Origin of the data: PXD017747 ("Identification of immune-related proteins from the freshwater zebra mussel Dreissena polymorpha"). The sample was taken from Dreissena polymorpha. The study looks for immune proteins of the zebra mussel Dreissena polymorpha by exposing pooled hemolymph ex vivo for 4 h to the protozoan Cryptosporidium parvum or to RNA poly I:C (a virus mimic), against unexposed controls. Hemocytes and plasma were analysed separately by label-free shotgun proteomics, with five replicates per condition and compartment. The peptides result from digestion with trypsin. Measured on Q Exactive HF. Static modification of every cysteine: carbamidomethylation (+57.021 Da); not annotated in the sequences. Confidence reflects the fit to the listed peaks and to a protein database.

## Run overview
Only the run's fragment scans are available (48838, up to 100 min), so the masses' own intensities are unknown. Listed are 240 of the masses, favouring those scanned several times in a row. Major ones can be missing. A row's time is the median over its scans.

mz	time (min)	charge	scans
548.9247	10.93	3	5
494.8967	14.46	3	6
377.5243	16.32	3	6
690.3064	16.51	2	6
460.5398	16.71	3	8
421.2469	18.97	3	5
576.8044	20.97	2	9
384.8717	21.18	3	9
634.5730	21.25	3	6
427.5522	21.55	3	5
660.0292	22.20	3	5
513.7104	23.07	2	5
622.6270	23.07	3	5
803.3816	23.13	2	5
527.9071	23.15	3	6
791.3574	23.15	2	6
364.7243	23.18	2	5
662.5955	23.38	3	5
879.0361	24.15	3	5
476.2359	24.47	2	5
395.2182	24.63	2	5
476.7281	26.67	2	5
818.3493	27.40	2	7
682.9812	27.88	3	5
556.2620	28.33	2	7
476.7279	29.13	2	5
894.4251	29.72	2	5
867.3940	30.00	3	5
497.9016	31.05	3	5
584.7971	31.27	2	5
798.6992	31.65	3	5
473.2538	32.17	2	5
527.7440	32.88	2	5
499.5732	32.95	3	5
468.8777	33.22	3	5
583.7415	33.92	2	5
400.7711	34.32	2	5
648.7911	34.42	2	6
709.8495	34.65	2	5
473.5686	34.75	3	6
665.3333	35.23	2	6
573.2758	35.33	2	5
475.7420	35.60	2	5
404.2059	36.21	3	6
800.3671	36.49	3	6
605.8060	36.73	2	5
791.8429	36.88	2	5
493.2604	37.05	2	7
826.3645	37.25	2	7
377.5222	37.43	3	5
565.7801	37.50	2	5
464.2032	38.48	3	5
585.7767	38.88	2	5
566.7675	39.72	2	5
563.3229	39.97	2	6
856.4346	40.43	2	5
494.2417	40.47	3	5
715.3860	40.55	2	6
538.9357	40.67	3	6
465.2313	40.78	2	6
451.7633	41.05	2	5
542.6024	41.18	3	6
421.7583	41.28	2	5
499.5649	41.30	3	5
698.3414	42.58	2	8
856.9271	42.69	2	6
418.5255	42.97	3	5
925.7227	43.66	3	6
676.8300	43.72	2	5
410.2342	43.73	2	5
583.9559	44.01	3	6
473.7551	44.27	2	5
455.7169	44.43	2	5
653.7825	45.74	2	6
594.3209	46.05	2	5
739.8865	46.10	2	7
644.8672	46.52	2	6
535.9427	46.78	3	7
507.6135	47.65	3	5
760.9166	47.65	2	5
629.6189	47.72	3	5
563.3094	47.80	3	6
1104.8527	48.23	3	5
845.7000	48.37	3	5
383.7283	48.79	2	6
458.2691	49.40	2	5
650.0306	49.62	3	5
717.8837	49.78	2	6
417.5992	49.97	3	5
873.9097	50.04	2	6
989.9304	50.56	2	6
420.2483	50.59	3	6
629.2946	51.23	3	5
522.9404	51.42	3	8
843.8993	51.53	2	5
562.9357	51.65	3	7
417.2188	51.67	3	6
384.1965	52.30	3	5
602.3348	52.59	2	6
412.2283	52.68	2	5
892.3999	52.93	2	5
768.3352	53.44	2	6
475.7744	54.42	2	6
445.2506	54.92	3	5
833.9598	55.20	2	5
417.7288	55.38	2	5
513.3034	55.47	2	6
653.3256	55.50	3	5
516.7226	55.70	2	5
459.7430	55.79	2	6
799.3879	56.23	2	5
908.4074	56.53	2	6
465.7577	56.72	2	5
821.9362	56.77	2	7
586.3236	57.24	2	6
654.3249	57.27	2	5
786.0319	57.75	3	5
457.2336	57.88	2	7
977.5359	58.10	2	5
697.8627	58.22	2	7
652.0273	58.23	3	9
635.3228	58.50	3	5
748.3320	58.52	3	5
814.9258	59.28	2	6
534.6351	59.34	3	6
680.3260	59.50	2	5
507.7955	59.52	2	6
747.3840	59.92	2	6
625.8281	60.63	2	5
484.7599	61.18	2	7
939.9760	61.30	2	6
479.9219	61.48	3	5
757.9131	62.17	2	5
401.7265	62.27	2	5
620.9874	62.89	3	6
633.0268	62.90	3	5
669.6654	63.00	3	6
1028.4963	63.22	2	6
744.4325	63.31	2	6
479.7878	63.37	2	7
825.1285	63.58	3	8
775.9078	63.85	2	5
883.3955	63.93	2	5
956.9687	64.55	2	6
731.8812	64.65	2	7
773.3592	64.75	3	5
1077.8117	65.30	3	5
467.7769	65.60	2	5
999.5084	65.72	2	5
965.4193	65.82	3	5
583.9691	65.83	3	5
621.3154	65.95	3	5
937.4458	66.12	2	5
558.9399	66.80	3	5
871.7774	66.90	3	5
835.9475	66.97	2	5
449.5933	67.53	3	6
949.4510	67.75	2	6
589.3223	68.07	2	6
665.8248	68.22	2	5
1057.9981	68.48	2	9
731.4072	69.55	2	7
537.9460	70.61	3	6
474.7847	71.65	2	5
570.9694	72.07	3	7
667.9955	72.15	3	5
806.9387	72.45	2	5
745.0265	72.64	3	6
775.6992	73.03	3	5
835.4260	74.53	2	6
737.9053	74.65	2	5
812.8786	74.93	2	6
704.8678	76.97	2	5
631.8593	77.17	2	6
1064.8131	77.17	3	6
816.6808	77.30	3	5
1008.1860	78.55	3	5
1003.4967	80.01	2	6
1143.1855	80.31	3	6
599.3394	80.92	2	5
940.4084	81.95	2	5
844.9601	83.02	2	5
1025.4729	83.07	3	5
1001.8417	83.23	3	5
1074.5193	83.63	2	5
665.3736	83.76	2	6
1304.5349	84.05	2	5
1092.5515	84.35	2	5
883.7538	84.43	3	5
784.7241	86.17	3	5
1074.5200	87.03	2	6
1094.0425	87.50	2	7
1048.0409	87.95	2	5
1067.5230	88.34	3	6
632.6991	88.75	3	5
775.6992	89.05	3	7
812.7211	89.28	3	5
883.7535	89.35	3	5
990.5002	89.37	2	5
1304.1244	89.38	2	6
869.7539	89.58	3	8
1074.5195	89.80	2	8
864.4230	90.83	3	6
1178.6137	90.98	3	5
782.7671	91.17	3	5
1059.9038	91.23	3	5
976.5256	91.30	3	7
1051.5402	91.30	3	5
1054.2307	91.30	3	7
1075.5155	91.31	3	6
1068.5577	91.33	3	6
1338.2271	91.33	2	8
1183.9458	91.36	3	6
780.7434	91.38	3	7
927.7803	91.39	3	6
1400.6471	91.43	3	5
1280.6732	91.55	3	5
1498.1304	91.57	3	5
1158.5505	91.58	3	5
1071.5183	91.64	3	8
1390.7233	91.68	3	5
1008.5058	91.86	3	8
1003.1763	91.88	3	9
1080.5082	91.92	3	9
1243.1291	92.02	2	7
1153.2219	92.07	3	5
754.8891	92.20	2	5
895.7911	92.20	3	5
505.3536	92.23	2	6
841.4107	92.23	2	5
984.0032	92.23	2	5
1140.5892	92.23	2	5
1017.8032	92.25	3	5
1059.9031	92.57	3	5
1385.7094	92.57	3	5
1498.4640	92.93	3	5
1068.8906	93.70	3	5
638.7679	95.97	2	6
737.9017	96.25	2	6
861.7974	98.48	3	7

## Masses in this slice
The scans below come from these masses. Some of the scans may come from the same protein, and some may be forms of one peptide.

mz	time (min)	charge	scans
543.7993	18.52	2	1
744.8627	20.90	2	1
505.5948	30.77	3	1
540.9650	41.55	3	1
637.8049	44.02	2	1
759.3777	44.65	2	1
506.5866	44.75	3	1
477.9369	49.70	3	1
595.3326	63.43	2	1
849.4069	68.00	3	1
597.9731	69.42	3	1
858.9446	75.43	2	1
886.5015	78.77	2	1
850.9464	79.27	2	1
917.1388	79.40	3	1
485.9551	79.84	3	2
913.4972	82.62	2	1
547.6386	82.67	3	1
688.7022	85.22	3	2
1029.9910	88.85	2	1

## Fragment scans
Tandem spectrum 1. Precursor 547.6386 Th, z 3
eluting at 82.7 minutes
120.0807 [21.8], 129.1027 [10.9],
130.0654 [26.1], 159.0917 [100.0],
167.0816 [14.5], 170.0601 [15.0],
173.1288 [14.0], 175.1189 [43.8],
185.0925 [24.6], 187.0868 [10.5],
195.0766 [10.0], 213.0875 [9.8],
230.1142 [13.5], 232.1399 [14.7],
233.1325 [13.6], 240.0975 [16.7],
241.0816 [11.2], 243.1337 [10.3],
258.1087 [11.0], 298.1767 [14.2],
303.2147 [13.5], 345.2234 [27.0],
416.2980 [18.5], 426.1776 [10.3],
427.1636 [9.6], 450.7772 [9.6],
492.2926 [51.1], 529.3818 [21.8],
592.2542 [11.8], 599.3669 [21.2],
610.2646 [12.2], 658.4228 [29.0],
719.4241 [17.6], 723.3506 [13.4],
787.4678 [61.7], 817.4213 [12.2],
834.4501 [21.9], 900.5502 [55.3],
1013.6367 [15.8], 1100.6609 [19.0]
Peptide call: QEWPSILEELLKR, probability 75% / another sequence or form, probability 25%
Annotation: 159.0917 -> imm(W), 167.0816 -> internal PS-H2O, 175.1189 -> y1, 185.0925 -> internal PS, 230.1142 -> a2, 240.0975 -> b2-H2O, 241.0816 -> b2-NH3, 243.1337 -> internal LE, 258.1087 -> b2, 298.1767 -> internal PSI, 303.2147 -> y2, 416.2980 -> y3, 426.1776 -> b3-H2O, 427.1636 -> b3-NH3, 450.7772 -> y7^2, 529.3818 -> y4, 599.3669 -> y10^2, 610.2646 -> b5-H2O, 658.4228 -> y5, 723.3506 -> b6-H2O, 787.4678 -> y6, 900.5502 -> y7, 1013.6367 -> y8, 1100.6609 -> y9

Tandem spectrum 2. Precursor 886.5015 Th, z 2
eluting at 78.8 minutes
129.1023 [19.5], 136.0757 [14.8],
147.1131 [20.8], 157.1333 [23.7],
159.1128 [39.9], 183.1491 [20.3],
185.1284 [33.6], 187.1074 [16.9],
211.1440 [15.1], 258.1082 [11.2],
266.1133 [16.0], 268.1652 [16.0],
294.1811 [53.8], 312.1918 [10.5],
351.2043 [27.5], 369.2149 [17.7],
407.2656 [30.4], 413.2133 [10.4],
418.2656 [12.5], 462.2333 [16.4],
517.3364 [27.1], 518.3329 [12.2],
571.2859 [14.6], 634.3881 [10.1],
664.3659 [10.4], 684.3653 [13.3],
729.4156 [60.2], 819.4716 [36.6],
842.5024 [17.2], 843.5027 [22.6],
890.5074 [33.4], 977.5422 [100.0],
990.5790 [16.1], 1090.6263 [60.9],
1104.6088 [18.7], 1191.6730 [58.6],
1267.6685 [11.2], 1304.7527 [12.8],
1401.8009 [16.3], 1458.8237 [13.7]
Peptide call: no peptide assigned

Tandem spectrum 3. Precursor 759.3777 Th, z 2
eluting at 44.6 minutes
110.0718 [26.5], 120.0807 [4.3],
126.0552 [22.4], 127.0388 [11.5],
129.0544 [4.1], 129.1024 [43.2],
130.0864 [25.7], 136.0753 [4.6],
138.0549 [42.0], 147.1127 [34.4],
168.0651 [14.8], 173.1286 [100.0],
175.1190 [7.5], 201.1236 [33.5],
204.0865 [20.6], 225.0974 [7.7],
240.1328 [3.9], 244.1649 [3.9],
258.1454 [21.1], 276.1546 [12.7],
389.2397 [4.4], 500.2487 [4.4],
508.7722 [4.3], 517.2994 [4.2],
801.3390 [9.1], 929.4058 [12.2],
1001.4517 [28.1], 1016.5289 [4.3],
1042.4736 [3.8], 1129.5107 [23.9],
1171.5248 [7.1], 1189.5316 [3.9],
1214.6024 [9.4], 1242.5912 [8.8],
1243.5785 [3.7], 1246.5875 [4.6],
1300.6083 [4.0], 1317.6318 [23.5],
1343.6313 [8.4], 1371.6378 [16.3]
Peptide call: SIADDDRIDQLEK, probability 99%
From: Tropomyosin (DPMN_114642, A0A9D4QRY0)
Annotation: 129.1024 -> y1-H2O, 130.0864 -> y1-NH3, 147.1127 -> y1, 173.1286 -> a2, 201.1236 -> b2, 244.1649 -> a3, 258.1454 -> y2-H2O, 276.1546 -> y2, 389.2397 -> y3, 500.2487 -> internal DDRI, 508.7722 -> y8^2, 517.2994 -> y4, 1001.4517 -> b9, 1016.5289 -> y8, 1129.5107 -> b10, 1214.6024 -> a11, 1242.5912 -> b11, 1246.5875 -> y10, 1300.6083 -> y11-NH3, 1317.6318 -> y11, 1371.6378 -> b12

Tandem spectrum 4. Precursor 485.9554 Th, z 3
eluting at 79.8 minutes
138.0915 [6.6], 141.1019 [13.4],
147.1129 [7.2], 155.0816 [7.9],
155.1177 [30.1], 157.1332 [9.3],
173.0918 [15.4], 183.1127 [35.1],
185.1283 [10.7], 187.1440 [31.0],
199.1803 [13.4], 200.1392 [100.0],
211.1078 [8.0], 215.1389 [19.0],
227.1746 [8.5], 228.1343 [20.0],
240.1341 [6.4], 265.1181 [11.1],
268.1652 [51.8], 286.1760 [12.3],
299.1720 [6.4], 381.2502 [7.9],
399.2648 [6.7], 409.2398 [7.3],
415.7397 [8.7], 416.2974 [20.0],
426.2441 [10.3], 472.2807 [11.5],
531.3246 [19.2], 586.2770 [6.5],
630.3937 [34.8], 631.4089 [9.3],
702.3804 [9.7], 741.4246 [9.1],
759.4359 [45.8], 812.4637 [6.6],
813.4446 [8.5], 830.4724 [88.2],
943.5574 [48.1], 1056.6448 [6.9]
Peptide call: NLATLLAEVDRLK, probability 75% / another sequence or form, probability 25%
Annotation: 147.1129 -> y1, 155.0816 -> internal AT-H2O, 157.1332 -> internal LA-CO, 173.0918 -> internal AT, 185.1283 -> internal LA, 187.1440 -> internal TL-CO, 199.1803 -> internal LL-CO, 200.1392 -> a2, 211.1078 -> b2-NH3, 215.1389 -> internal TL, 227.1746 -> internal LL, 228.1343 -> b2, 268.1652 -> internal LAT-H2O, 286.1760 -> internal LAT, 299.1720 -> b3, 415.7397 -> y7^2, 416.2974 -> y3, 472.2807 -> y8^2, 531.3246 -> y4, 630.3937 -> y5, 741.4246 -> y6-H2O, 759.4359 -> y6, 812.4637 -> y7-H2O, 813.4446 -> y7-NH3, 830.4724 -> y7, 943.5574 -> y8, 1056.6448 -> y9

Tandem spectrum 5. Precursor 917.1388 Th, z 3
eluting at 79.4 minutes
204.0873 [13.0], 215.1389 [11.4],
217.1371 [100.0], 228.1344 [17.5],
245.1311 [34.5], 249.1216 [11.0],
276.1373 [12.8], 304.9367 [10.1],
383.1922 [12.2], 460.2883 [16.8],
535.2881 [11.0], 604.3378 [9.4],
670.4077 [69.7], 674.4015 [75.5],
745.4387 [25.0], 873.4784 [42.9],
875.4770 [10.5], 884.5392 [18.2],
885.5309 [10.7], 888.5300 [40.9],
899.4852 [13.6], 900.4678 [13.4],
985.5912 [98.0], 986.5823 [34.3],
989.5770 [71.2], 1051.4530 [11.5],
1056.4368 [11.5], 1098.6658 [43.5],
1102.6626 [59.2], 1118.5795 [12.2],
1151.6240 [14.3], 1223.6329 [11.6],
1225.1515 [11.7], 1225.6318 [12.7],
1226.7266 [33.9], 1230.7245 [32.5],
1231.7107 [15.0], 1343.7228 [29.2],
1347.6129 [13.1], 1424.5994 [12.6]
Peptide call: unidentified

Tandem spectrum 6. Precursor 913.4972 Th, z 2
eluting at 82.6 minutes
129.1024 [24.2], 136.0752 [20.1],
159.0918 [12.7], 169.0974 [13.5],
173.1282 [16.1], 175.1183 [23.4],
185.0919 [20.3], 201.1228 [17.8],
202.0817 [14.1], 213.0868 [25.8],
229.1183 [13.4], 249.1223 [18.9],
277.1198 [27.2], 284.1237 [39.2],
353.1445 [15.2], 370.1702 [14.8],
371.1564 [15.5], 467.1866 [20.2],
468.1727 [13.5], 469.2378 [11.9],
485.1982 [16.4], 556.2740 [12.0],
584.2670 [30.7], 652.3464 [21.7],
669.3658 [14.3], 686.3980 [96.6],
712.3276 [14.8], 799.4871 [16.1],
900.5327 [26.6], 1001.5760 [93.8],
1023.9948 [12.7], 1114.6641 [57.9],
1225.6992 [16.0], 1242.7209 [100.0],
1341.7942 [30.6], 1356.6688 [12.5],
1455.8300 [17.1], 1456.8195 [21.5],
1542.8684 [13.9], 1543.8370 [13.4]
Peptide call: DPASNVQITTIPW(ox)IVR, probability 60% / DPASNVQITTIP(ox)WIVR, probability 10% / another sequence or form, probability 30%
Positional isomers that this scan does not fully resolve.
From: Uncharacterized protein (DPMN_037637, A0A9D4RQ01), if the peptide is right
Annotation under the best match: 159.0918 -> imm(W), 169.0974 -> internal PA, 175.1183 -> y1, 185.0919 -> a2, 202.0817 -> internal SN, 213.0868 -> b2, 284.1237 -> b3, 353.1445 -> b4-H2O, 370.1702 -> internal PASN, 371.1564 -> b4, 467.1866 -> b5-H2O, 468.1727 -> b5-NH3, 469.2378 -> internal PASNV, 485.1982 -> b5, 556.2740 -> a6, 584.2670 -> b6, 669.3658 -> y5-NH3, 686.3980 -> y5, 712.3276 -> b7, 799.4871 -> y6, 900.5327 -> y7, 1001.5760 -> y8, 1114.6641 -> y9, 1225.6992 -> y10-NH3, 1242.7209 -> y10, 1341.7942 -> y11, 1455.8300 -> y12, 1542.8684 -> y13

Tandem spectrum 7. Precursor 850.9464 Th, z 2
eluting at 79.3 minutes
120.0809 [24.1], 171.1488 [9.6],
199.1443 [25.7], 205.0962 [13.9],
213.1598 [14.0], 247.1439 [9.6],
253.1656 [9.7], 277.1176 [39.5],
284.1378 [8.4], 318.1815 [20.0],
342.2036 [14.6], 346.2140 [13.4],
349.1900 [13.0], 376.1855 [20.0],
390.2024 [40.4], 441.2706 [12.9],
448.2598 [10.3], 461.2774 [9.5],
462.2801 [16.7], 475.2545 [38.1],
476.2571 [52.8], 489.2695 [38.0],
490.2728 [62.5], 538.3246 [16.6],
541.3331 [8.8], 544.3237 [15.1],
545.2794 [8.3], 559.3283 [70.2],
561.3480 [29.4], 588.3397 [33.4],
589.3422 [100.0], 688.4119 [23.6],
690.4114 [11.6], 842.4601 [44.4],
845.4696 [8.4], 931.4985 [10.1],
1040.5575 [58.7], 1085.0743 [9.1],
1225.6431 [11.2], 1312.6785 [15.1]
Peptide call: FGIASGQPTPWPLMAK, probability 99%
From: beta-N-acetylhexosaminidase (DPMN_001001, A0A9D4MGY9)
Annotation: 120.0809 -> imm(F), 205.0962 -> b2, 318.1815 -> b3, 349.1900 -> y3, 462.2801 -> y4, 476.2571 -> b5, 559.3283 -> y5, 842.4601 -> y7, 1040.5575 -> y9, 1225.6431 -> y11, 1312.6785 -> y12

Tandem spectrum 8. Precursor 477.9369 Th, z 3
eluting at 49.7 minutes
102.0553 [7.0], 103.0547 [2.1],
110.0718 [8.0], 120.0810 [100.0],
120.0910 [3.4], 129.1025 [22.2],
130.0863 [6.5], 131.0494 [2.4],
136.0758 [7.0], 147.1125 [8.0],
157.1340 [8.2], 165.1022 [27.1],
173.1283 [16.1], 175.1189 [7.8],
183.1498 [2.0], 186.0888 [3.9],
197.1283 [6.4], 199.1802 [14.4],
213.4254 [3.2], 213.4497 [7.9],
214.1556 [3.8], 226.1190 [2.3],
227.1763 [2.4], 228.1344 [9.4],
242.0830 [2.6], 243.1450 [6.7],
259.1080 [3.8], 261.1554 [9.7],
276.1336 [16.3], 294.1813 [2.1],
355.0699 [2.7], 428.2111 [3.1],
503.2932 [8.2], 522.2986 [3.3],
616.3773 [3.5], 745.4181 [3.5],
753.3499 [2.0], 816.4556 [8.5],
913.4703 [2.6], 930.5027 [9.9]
Peptide call: FQLLNAEINKNK, probability 99%
From: C-type lectin domain-containing protein (DPMN_100978, A0A9D4LHW8)
Annotation: 102.0553 -> imm(E), 120.0810 -> imm(F), 129.1025 -> y1-H2O, 130.0863 -> y1-NH3, 147.1125 -> y1, 186.0888 -> internal NA, 199.1802 -> internal LL-CO, 227.1763 -> internal LL, 228.1344 -> internal LN, 243.1450 -> y2-H2O, 259.1080 -> b2-NH3, 261.1554 -> y2, 276.1336 -> b2, 428.2111 -> internal LNAE, 503.2932 -> y4, 522.2986 -> y9^2, 616.3773 -> y5, 745.4181 -> y6, 816.4556 -> y7, 913.4703 -> y8-NH3, 930.5027 -> y8

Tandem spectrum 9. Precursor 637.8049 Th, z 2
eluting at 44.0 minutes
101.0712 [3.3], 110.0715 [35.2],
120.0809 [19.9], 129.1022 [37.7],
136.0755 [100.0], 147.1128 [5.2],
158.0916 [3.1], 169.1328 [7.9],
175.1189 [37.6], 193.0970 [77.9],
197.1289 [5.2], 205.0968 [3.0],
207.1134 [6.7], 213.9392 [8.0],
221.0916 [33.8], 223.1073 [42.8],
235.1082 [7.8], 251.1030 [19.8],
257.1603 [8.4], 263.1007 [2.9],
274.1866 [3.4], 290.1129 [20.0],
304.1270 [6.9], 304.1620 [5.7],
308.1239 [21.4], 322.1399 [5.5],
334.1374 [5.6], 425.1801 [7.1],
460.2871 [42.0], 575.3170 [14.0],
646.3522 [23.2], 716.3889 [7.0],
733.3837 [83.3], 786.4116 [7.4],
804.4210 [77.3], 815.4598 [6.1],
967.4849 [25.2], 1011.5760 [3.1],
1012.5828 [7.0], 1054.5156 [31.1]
Peptide call: GYSYASADSVVR, probability 99%
From: C1q domain-containing protein (DPMN_181975, A0A9D4I4X3)
Annotation: 136.0755 -> imm(Y), 158.0916 -> y1-NH3, 175.1189 -> y1, 193.0970 -> a2, 207.1134 -> internal YA-CO, 221.0916 -> b2, 223.1073 -> internal YS-CO, 235.1082 -> internal YA, 251.1030 -> internal YS, 257.1603 -> y2-NH3, 274.1866 -> y2, 290.1129 -> b3-H2O, 304.1270 -> internal SYA-H2O, 308.1239 -> b3, 322.1399 -> internal SYA, 460.2871 -> y4, 575.3170 -> y5, 646.3522 -> y6, 733.3837 -> y7, 786.4116 -> y8-H2O, 804.4210 -> y8, 967.4849 -> y9, 1054.5156 -> y10

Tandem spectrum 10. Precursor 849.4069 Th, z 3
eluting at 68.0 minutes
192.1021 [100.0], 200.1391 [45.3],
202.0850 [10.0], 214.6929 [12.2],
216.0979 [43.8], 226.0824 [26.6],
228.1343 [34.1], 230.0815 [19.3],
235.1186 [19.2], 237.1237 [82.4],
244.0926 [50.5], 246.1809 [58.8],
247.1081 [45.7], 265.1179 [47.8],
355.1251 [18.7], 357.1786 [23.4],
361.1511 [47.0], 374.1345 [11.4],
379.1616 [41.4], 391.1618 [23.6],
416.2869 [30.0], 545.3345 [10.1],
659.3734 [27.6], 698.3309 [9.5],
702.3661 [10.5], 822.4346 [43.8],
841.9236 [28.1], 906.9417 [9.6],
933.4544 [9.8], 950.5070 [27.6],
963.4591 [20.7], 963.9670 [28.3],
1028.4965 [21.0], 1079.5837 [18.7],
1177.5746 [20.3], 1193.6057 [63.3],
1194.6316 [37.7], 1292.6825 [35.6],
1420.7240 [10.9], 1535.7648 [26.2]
Peptide call: YTNLENEFDQVNEKYNEGIVK, probability 99%
From: Tropomyosin (DPMN_114642, A0A9D4QRY0)
Annotation: 200.1391 -> internal NL-CO, 216.0979 -> internal TN, 226.0824 -> internal EN-H2O, 228.1343 -> internal NL, 237.1237 -> a2, 244.0926 -> internal EN, 246.1809 -> y2, 247.1081 -> b2-H2O, 265.1179 -> b2, 357.1786 -> internal NLE, 361.1511 -> b3-H2O, 379.1616 -> b3, 391.1618 -> internal NEF, 416.2869 -> y4, 545.3345 -> y5, 659.3734 -> y6, 702.3661 -> y12-NH3^2, 822.4346 -> y7, 841.9236 -> y14^2, 963.4591 -> y16^2, 963.9670 -> y16^2 isotope, 1079.5837 -> y9, 1193.6057 -> y10, 1292.6825 -> y11, 1420.7240 -> y12, 1535.7648 -> y13

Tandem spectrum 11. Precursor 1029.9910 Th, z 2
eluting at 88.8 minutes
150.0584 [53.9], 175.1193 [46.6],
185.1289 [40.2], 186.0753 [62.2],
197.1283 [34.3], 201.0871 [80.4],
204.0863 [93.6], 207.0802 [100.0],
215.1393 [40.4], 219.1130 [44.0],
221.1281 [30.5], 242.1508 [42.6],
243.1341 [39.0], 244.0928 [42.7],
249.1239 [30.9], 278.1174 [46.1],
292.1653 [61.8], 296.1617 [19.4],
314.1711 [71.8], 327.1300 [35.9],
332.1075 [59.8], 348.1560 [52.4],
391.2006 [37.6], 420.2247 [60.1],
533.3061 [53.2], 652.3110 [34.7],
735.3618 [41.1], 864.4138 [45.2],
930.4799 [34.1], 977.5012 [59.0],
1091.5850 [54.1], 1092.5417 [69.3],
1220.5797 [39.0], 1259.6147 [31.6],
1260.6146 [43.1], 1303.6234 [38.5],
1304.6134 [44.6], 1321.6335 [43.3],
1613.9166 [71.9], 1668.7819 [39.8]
Peptide call: YKQISDELDQTFAELAGM, probability 99%
From: Tropomyosin (DPMN_114642, A0A9D4QRY0)
Annotation: 150.0584 -> y1, 185.1289 -> internal LA, 201.0871 -> internal AE, 207.0802 -> y2, 215.1393 -> internal EL-CO, 219.1130 -> internal FA, 221.1281 -> internal TF-CO, 242.1508 -> internal QI, 243.1341 -> internal EL, 244.0928 -> internal DQ, 249.1239 -> internal TF, 278.1174 -> y3, 292.1653 -> b2, 296.1617 -> internal AEL-H2O, 314.1711 -> internal AEL, 332.1075 -> internal SDE, 348.1560 -> internal FAE, 391.2006 -> y4, 420.2247 -> b3, 533.3061 -> b4, 652.3110 -> b11-H2O^2, 735.3618 -> b6, 864.4138 -> b7, 977.5012 -> b8, 1220.5797 -> b10, 1303.6234 -> b11-H2O, 1304.6134 -> b11-NH3, 1321.6335 -> b11, 1668.7819 -> b14

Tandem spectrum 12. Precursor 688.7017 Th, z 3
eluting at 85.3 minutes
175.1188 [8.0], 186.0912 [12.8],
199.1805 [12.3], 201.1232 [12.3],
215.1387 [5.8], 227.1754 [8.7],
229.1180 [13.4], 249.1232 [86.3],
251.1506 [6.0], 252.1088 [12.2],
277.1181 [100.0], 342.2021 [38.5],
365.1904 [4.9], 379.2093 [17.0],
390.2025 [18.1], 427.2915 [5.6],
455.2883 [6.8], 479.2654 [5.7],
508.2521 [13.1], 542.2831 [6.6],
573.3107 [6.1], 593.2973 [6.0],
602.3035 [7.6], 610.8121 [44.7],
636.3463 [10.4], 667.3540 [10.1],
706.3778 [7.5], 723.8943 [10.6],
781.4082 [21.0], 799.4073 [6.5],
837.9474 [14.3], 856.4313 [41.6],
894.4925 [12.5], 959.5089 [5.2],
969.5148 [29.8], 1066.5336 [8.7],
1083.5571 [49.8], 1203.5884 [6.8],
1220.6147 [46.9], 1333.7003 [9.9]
Peptide call: FELLDLIHNLGYKEFGR, probability 99%
From: beta-N-acetylhexosaminidase (DPMN_001001, A0A9D4MGY9)
Annotation: 175.1188 -> y1, 199.1805 -> internal LL-CO, 201.1232 -> internal LD-CO, 227.1754 -> internal LL, 229.1180 -> internal LD, 249.1232 -> a2, 251.1506 -> internal IH, 252.1088 -> internal HN, 277.1181 -> b2, 342.2021 -> internal LLD, 365.1904 -> internal IHN, 379.2093 -> y3, 390.2025 -> b3, 455.2883 -> internal LLDL, 508.2521 -> y4, 542.2831 -> y9^2, 602.3035 -> y10-NH3^2, 610.8121 -> y10^2, 636.3463 -> y5, 667.3540 -> y11^2, 723.8943 -> y12^2, 781.4082 -> y13^2, 799.4073 -> y6, 837.9474 -> y14^2, 856.4313 -> y7, 894.4925 -> y15^2, 969.5148 -> y8, 1066.5336 -> y9-NH3, 1083.5571 -> y9, 1203.5884 -> y10-NH3, 1220.6147 -> y10, 1333.7003 -> y11

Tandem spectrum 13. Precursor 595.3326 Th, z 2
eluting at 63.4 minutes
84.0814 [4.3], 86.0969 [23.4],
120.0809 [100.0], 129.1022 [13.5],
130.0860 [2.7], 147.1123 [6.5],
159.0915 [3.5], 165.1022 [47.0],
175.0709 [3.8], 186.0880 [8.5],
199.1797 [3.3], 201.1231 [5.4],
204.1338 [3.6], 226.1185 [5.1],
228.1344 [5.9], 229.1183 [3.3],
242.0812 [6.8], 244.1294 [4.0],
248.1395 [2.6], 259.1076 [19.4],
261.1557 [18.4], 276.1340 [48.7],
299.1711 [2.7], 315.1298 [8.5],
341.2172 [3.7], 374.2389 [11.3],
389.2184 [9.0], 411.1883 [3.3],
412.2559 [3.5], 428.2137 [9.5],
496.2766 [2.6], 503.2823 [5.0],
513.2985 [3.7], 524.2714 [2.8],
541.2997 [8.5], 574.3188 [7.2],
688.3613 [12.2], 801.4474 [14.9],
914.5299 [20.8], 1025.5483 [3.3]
Against scan 8, the neutral mass is about 242.14 Da lighter. The peaks in common include that scan's b2, y1 and y2. Moved by the same mass: scan 8's y5 to 374.2389 (y3 here), y6 to 503.2823 (y4 here), y7 to 574.3188 (y5 here), y8 to 688.3613 (y6 here).
Peptide call: FQLLNAEINK, probability 99%
From: C-type lectin domain-containing protein (DPMN_100978, A0A9D4LHW8)
Annotation: 84.0814 -> imm(K-NH3), 86.0969 -> imm(L/I), 120.0809 -> imm(F), 129.1022 -> y1-H2O, 130.0860 -> y1-NH3, 147.1123 -> y1, 186.0880 -> internal NA, 228.1344 -> internal LN, 244.1294 -> y2-NH3, 248.1395 -> a2, 259.1076 -> b2-NH3, 261.1557 -> y2, 276.1340 -> b2, 299.1711 -> internal LNA, 315.1298 -> internal NAE, 341.2172 -> internal LLN, 374.2389 -> y3, 389.2184 -> b3, 412.2559 -> internal LLNA, 428.2137 -> internal LNAE, 503.2823 -> y4, 574.3188 -> y5, 688.3613 -> y6, 801.4474 -> y7, 914.5299 -> y8, 1025.5483 -> b9-H2O

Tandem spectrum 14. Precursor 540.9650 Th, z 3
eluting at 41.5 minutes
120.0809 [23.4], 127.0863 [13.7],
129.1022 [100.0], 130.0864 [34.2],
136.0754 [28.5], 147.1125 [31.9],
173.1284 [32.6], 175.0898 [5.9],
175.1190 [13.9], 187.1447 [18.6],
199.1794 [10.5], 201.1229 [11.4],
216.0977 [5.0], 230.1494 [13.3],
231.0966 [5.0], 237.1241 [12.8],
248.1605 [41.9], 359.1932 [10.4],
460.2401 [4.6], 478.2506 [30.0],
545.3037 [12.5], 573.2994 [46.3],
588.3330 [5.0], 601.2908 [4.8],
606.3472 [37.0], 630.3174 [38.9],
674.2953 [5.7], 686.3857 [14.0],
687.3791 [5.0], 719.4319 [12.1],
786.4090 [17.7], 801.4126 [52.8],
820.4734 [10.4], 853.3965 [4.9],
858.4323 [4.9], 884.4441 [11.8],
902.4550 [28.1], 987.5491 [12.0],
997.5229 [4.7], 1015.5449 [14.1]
Peptide call: SLRSEIDTIKTETK, probability 99%
From: Fibrinogen C-terminal domain-containing protein (DPMN_145215, A0A9D4F7Y5)
Annotation: 129.1022 -> y1-H2O, 130.0864 -> y1-NH3, 147.1125 -> y1, 173.1284 -> a2, 201.1229 -> b2, 230.1494 -> y2-H2O, 231.0966 -> internal TE, 248.1605 -> y2, 359.1932 -> y3-H2O, 460.2401 -> y4-H2O, 478.2506 -> y4, 545.3037 -> a5, 573.2994 -> b5, 588.3330 -> y5-H2O, 606.3472 -> y5, 686.3857 -> b6, 687.3791 -> b12^2, 719.4319 -> y6, 801.4126 -> b7, 820.4734 -> y7, 884.4441 -> b8-H2O, 902.4550 -> b8, 987.5491 -> a9, 997.5229 -> b9-H2O, 1015.5449 -> b9

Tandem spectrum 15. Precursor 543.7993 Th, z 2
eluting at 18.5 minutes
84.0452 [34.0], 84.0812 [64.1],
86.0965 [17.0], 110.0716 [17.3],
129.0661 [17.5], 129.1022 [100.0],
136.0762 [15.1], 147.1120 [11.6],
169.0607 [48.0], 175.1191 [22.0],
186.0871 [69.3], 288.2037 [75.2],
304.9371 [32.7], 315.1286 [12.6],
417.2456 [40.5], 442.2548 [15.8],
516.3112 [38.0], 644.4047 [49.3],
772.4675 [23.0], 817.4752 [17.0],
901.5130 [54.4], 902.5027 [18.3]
Peptide call: GQEQKVELR, probability 99%
From: beta-N-acetylhexosaminidase (DPMN_001001, A0A9D4MGY9)
Annotation: 84.0452 -> imm(E-H2O), 84.0812 -> imm(K-NH3), 86.0965 -> imm(L/I), 169.0607 -> b2-NH3, 175.1191 -> y1, 186.0871 -> b2, 288.2037 -> y2, 315.1286 -> b3, 417.2456 -> y3, 442.2548 -> y7-H2O^2, 516.3112 -> y4, 644.4047 -> y5, 772.4675 -> y6, 901.5130 -> y7

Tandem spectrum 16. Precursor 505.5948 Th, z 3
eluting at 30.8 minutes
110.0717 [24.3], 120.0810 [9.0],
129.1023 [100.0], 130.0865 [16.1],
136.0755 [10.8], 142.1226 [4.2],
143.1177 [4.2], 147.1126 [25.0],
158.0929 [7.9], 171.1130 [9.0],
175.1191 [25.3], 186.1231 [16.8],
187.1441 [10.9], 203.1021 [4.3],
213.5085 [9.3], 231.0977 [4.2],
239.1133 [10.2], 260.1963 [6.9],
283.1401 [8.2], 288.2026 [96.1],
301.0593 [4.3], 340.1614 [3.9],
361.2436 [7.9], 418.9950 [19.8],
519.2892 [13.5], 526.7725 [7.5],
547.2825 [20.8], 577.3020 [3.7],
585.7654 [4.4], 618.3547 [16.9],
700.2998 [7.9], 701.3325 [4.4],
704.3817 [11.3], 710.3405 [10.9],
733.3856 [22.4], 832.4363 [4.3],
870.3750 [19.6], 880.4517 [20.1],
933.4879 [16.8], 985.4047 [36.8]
Peptide call: ITETHTQVEDTLK, probability 75% / another sequence or form, probability 25%
Annotation: 110.0717 -> imm(H), 129.1023 -> y1-H2O, 130.0865 -> y1-NH3, 147.1126 -> y1, 187.1441 -> a2, 260.1963 -> y2, 340.1614 -> internal THT, 361.2436 -> y3, 526.7725 -> y9-H2O^2, 704.3817 -> y6, 832.4363 -> y7, 933.4879 -> y8

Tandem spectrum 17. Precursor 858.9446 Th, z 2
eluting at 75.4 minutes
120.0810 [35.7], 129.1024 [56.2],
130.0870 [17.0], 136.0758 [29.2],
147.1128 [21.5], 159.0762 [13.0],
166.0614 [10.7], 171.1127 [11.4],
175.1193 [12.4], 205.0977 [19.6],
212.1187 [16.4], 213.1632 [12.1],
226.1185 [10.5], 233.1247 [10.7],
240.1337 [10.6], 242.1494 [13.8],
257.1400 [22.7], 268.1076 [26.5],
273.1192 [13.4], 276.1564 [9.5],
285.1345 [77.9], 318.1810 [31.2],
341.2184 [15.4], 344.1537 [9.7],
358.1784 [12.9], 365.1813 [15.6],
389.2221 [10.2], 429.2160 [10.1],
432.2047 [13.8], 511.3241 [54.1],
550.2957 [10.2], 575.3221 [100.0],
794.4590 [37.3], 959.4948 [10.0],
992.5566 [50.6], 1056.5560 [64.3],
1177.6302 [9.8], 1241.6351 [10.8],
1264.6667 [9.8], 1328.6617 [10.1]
Against scan 7, this peptide measures about 16.00 Da heavier. The peaks in common include that scan's b2 and b3. Moved by the same mass: scan 7's y3 to 365.1813, y5 to 575.3221, y9 to 1056.5560, y11 to 1241.6351, y12 to 1328.6617.
Peptide call: FGIASGQPTPWPLM(ox)AK, probability 99%
From: beta-N-acetylhexosaminidase (DPMN_001001, A0A9D4MGY9)
Annotation: 120.0810 -> imm(F), 129.1024 -> y1-H2O, 130.0870 -> y1-NH3, 147.1128 -> y1, 205.0977 -> b2, 242.1494 -> internal GIA, 273.1192 -> internal SGQ, 318.1810 -> b3, 344.1537 -> internal ASGQ, 358.1784 -> internal PLM(ox), 365.1813 -> y3, 389.2221 -> b4, 429.2160 -> internal PLM(ox)A, 511.3241 -> y5-CH4SO, 575.3221 -> y5, 794.4590 -> y7-CH4SO, 959.4948 -> y8, 992.5566 -> y9-CH4SO, 1056.5560 -> y9, 1177.6302 -> y11-CH4SO, 1241.6351 -> y11, 1264.6667 -> y12-CH4SO, 1328.6617 -> y12

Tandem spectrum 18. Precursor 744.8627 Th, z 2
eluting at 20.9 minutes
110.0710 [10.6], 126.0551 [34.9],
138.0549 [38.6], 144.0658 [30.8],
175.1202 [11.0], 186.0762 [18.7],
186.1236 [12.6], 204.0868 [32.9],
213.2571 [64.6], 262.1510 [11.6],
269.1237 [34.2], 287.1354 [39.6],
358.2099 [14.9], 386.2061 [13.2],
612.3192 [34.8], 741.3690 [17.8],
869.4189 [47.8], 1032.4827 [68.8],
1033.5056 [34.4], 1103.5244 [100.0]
Peptide call: ATNVAYQEHNVSR, probability 99%
From: Uncharacterized protein (DPMN_027140, A0A9D4LU75)
Annotation: 110.0710 -> imm(H), 175.1202 -> y1, 262.1510 -> y2, 269.1237 -> b3-H2O, 287.1354 -> b3, 358.2099 -> a4, 386.2061 -> b4, 612.3192 -> y5, 741.3690 -> y6, 869.4189 -> y7, 1032.4827 -> y8, 1103.5244 -> y9

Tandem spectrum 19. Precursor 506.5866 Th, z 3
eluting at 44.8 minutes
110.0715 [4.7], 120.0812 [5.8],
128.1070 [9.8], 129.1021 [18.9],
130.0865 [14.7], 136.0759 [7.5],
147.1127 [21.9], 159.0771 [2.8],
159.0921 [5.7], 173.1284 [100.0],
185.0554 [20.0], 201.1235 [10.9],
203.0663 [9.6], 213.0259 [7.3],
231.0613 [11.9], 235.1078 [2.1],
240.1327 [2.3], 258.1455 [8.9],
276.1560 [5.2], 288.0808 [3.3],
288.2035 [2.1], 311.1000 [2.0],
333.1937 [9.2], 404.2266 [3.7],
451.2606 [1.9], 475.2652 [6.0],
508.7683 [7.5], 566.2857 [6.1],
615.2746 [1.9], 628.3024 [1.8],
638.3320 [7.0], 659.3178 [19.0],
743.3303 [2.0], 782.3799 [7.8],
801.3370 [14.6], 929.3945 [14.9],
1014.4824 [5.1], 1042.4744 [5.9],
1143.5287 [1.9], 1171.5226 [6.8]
Same neutral mass as scan 3, in a different charge state and at about the same time. Recurring here: scan 3's b2, y1, y2 and y8^2.
Peptide call: SIADDDRIDQLEK, probability 99%
From: Tropomyosin (DPMN_114642, A0A9D4QRY0)
Annotation: 129.1021 -> y1-H2O, 130.0865 -> y1-NH3, 147.1127 -> y1, 173.1284 -> a2, 201.1235 -> b2, 203.0663 -> internal DD-CO, 231.0613 -> internal DD, 258.1455 -> y2-H2O, 276.1560 -> y2, 451.2606 -> y7^2, 508.7683 -> y8^2, 566.2857 -> y9^2, 659.3178 -> y11^2

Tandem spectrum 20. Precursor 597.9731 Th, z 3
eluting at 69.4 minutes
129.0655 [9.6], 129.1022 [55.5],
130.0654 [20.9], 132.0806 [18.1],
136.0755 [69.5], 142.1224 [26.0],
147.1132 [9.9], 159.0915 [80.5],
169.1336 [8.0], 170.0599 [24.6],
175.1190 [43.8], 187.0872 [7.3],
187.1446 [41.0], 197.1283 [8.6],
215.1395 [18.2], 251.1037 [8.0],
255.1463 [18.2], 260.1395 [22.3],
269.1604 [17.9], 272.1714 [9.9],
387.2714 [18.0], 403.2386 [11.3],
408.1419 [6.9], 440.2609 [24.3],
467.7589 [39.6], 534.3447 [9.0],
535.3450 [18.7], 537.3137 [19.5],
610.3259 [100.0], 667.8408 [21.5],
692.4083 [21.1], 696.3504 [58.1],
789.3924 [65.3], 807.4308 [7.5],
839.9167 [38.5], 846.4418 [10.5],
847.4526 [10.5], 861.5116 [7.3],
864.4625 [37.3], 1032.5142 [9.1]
Peptide call: ITWGDGLDEYRLTPR, probability 99%
From: Uncharacterized protein (DPMN_027140, A0A9D4LU75)
Annotation: 136.0755 -> imm(Y), 159.0915 -> imm(W), 175.1190 -> y1, 187.1446 -> a2, 197.1283 -> b2-H2O, 215.1395 -> b2, 255.1463 -> y2-NH3, 272.1714 -> y2, 403.2386 -> y6^2, 408.1419 -> internal DEY, 467.7589 -> y7^2, 610.3259 -> y10^2, 667.8408 -> y11^2, 696.3504 -> y12^2, 789.3924 -> y13^2, 839.9167 -> y14^2, 1032.5142 -> y8-NH3
Probably mixed in: LKDYEYLGDGTFLVR [z=3] - 387.2714 -> y3, 534.3447 -> y4, 692.4083 -> y6, 864.4625 -> y8

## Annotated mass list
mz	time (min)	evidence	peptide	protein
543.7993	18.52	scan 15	GQEQKVELR	beta-N-acetylhexosaminidase (A0A9D4MGY9)
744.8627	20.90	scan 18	ATNVAYQEHNVSR	Uncharacterized protein (A0A9D4LU75)
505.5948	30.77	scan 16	ITETHTQVEDTLK (uncertain)	-
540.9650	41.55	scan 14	SLRSEIDTIKTETK	Fibrinogen C-terminal domain-containing protein (A0A9D4F7Y5)
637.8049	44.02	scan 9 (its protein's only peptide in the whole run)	GYSYASADSVVR	C1q domain-containing protein (A0A9D4I4X3) (rests on one peptide)
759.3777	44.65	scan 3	SIADDDRIDQLEK	Tropomyosin (A0A9D4QRY0)
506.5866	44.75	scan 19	SIADDDRIDQLEK	Tropomyosin (A0A9D4QRY0)
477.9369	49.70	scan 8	FQLLNAEINKNK	C-type lectin domain-containing protein (A0A9D4LHW8)
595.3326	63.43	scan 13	FQLLNAEINK	C-type lectin domain-containing protein (A0A9D4LHW8)
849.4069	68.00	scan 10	YTNLENEFDQVNEKYNEGIVK	Tropomyosin (A0A9D4QRY0)
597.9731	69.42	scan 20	ITWGDGLDEYRLTPR	Uncharacterized protein (A0A9D4LU75)
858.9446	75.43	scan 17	FGIASGQPTPWPLM(ox)AK	beta-N-acetylhexosaminidase (A0A9D4MGY9)
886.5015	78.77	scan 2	unknown	-
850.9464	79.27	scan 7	FGIASGQPTPWPLMAK	beta-N-acetylhexosaminidase (A0A9D4MGY9)
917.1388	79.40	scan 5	unknown	-
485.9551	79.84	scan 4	NLATLLAEVDRLK (uncertain)	-
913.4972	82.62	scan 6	DPASNVQITTIPW(ox)IVR (uncertain)	Uncharacterized protein (A0A9D4RQ01), if the peptide is right
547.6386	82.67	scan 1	QEWPSILEELLKR (uncertain)	-
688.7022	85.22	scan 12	FELLDLIHNLGYKEFGR	beta-N-acetylhexosaminidase (A0A9D4MGY9)
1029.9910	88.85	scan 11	YKQISDELDQTFAELAGM	Tropomyosin (A0A9D4QRY0)

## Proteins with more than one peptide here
- Scans 3, 10, 11 and 19: 3 peptides of Tropomyosin (DPMN_114642, A0A9D4QRY0). These scans cover residues 50-70, 134-146 and 267-284 of its 284 residues.
- Scans 7, 12, 15 and 17: 3 peptides of beta-N-acetylhexosaminidase (DPMN_001001, A0A9D4MGY9). These scans cover residues 840-856, 875-890 and 937-945 of its 995 residues.
- Scans 8 and 13: 2 peptides of C-type lectin domain-containing protein (DPMN_100978, A0A9D4LHW8). These scans cover residues 139-150 of its 340 residues.
- Scans 18 and 20: 2 peptides of Uncharacterized protein (DPMN_027140, A0A9D4LU75). These scans cover residues 8-20 and 370-384 of its 607 residues.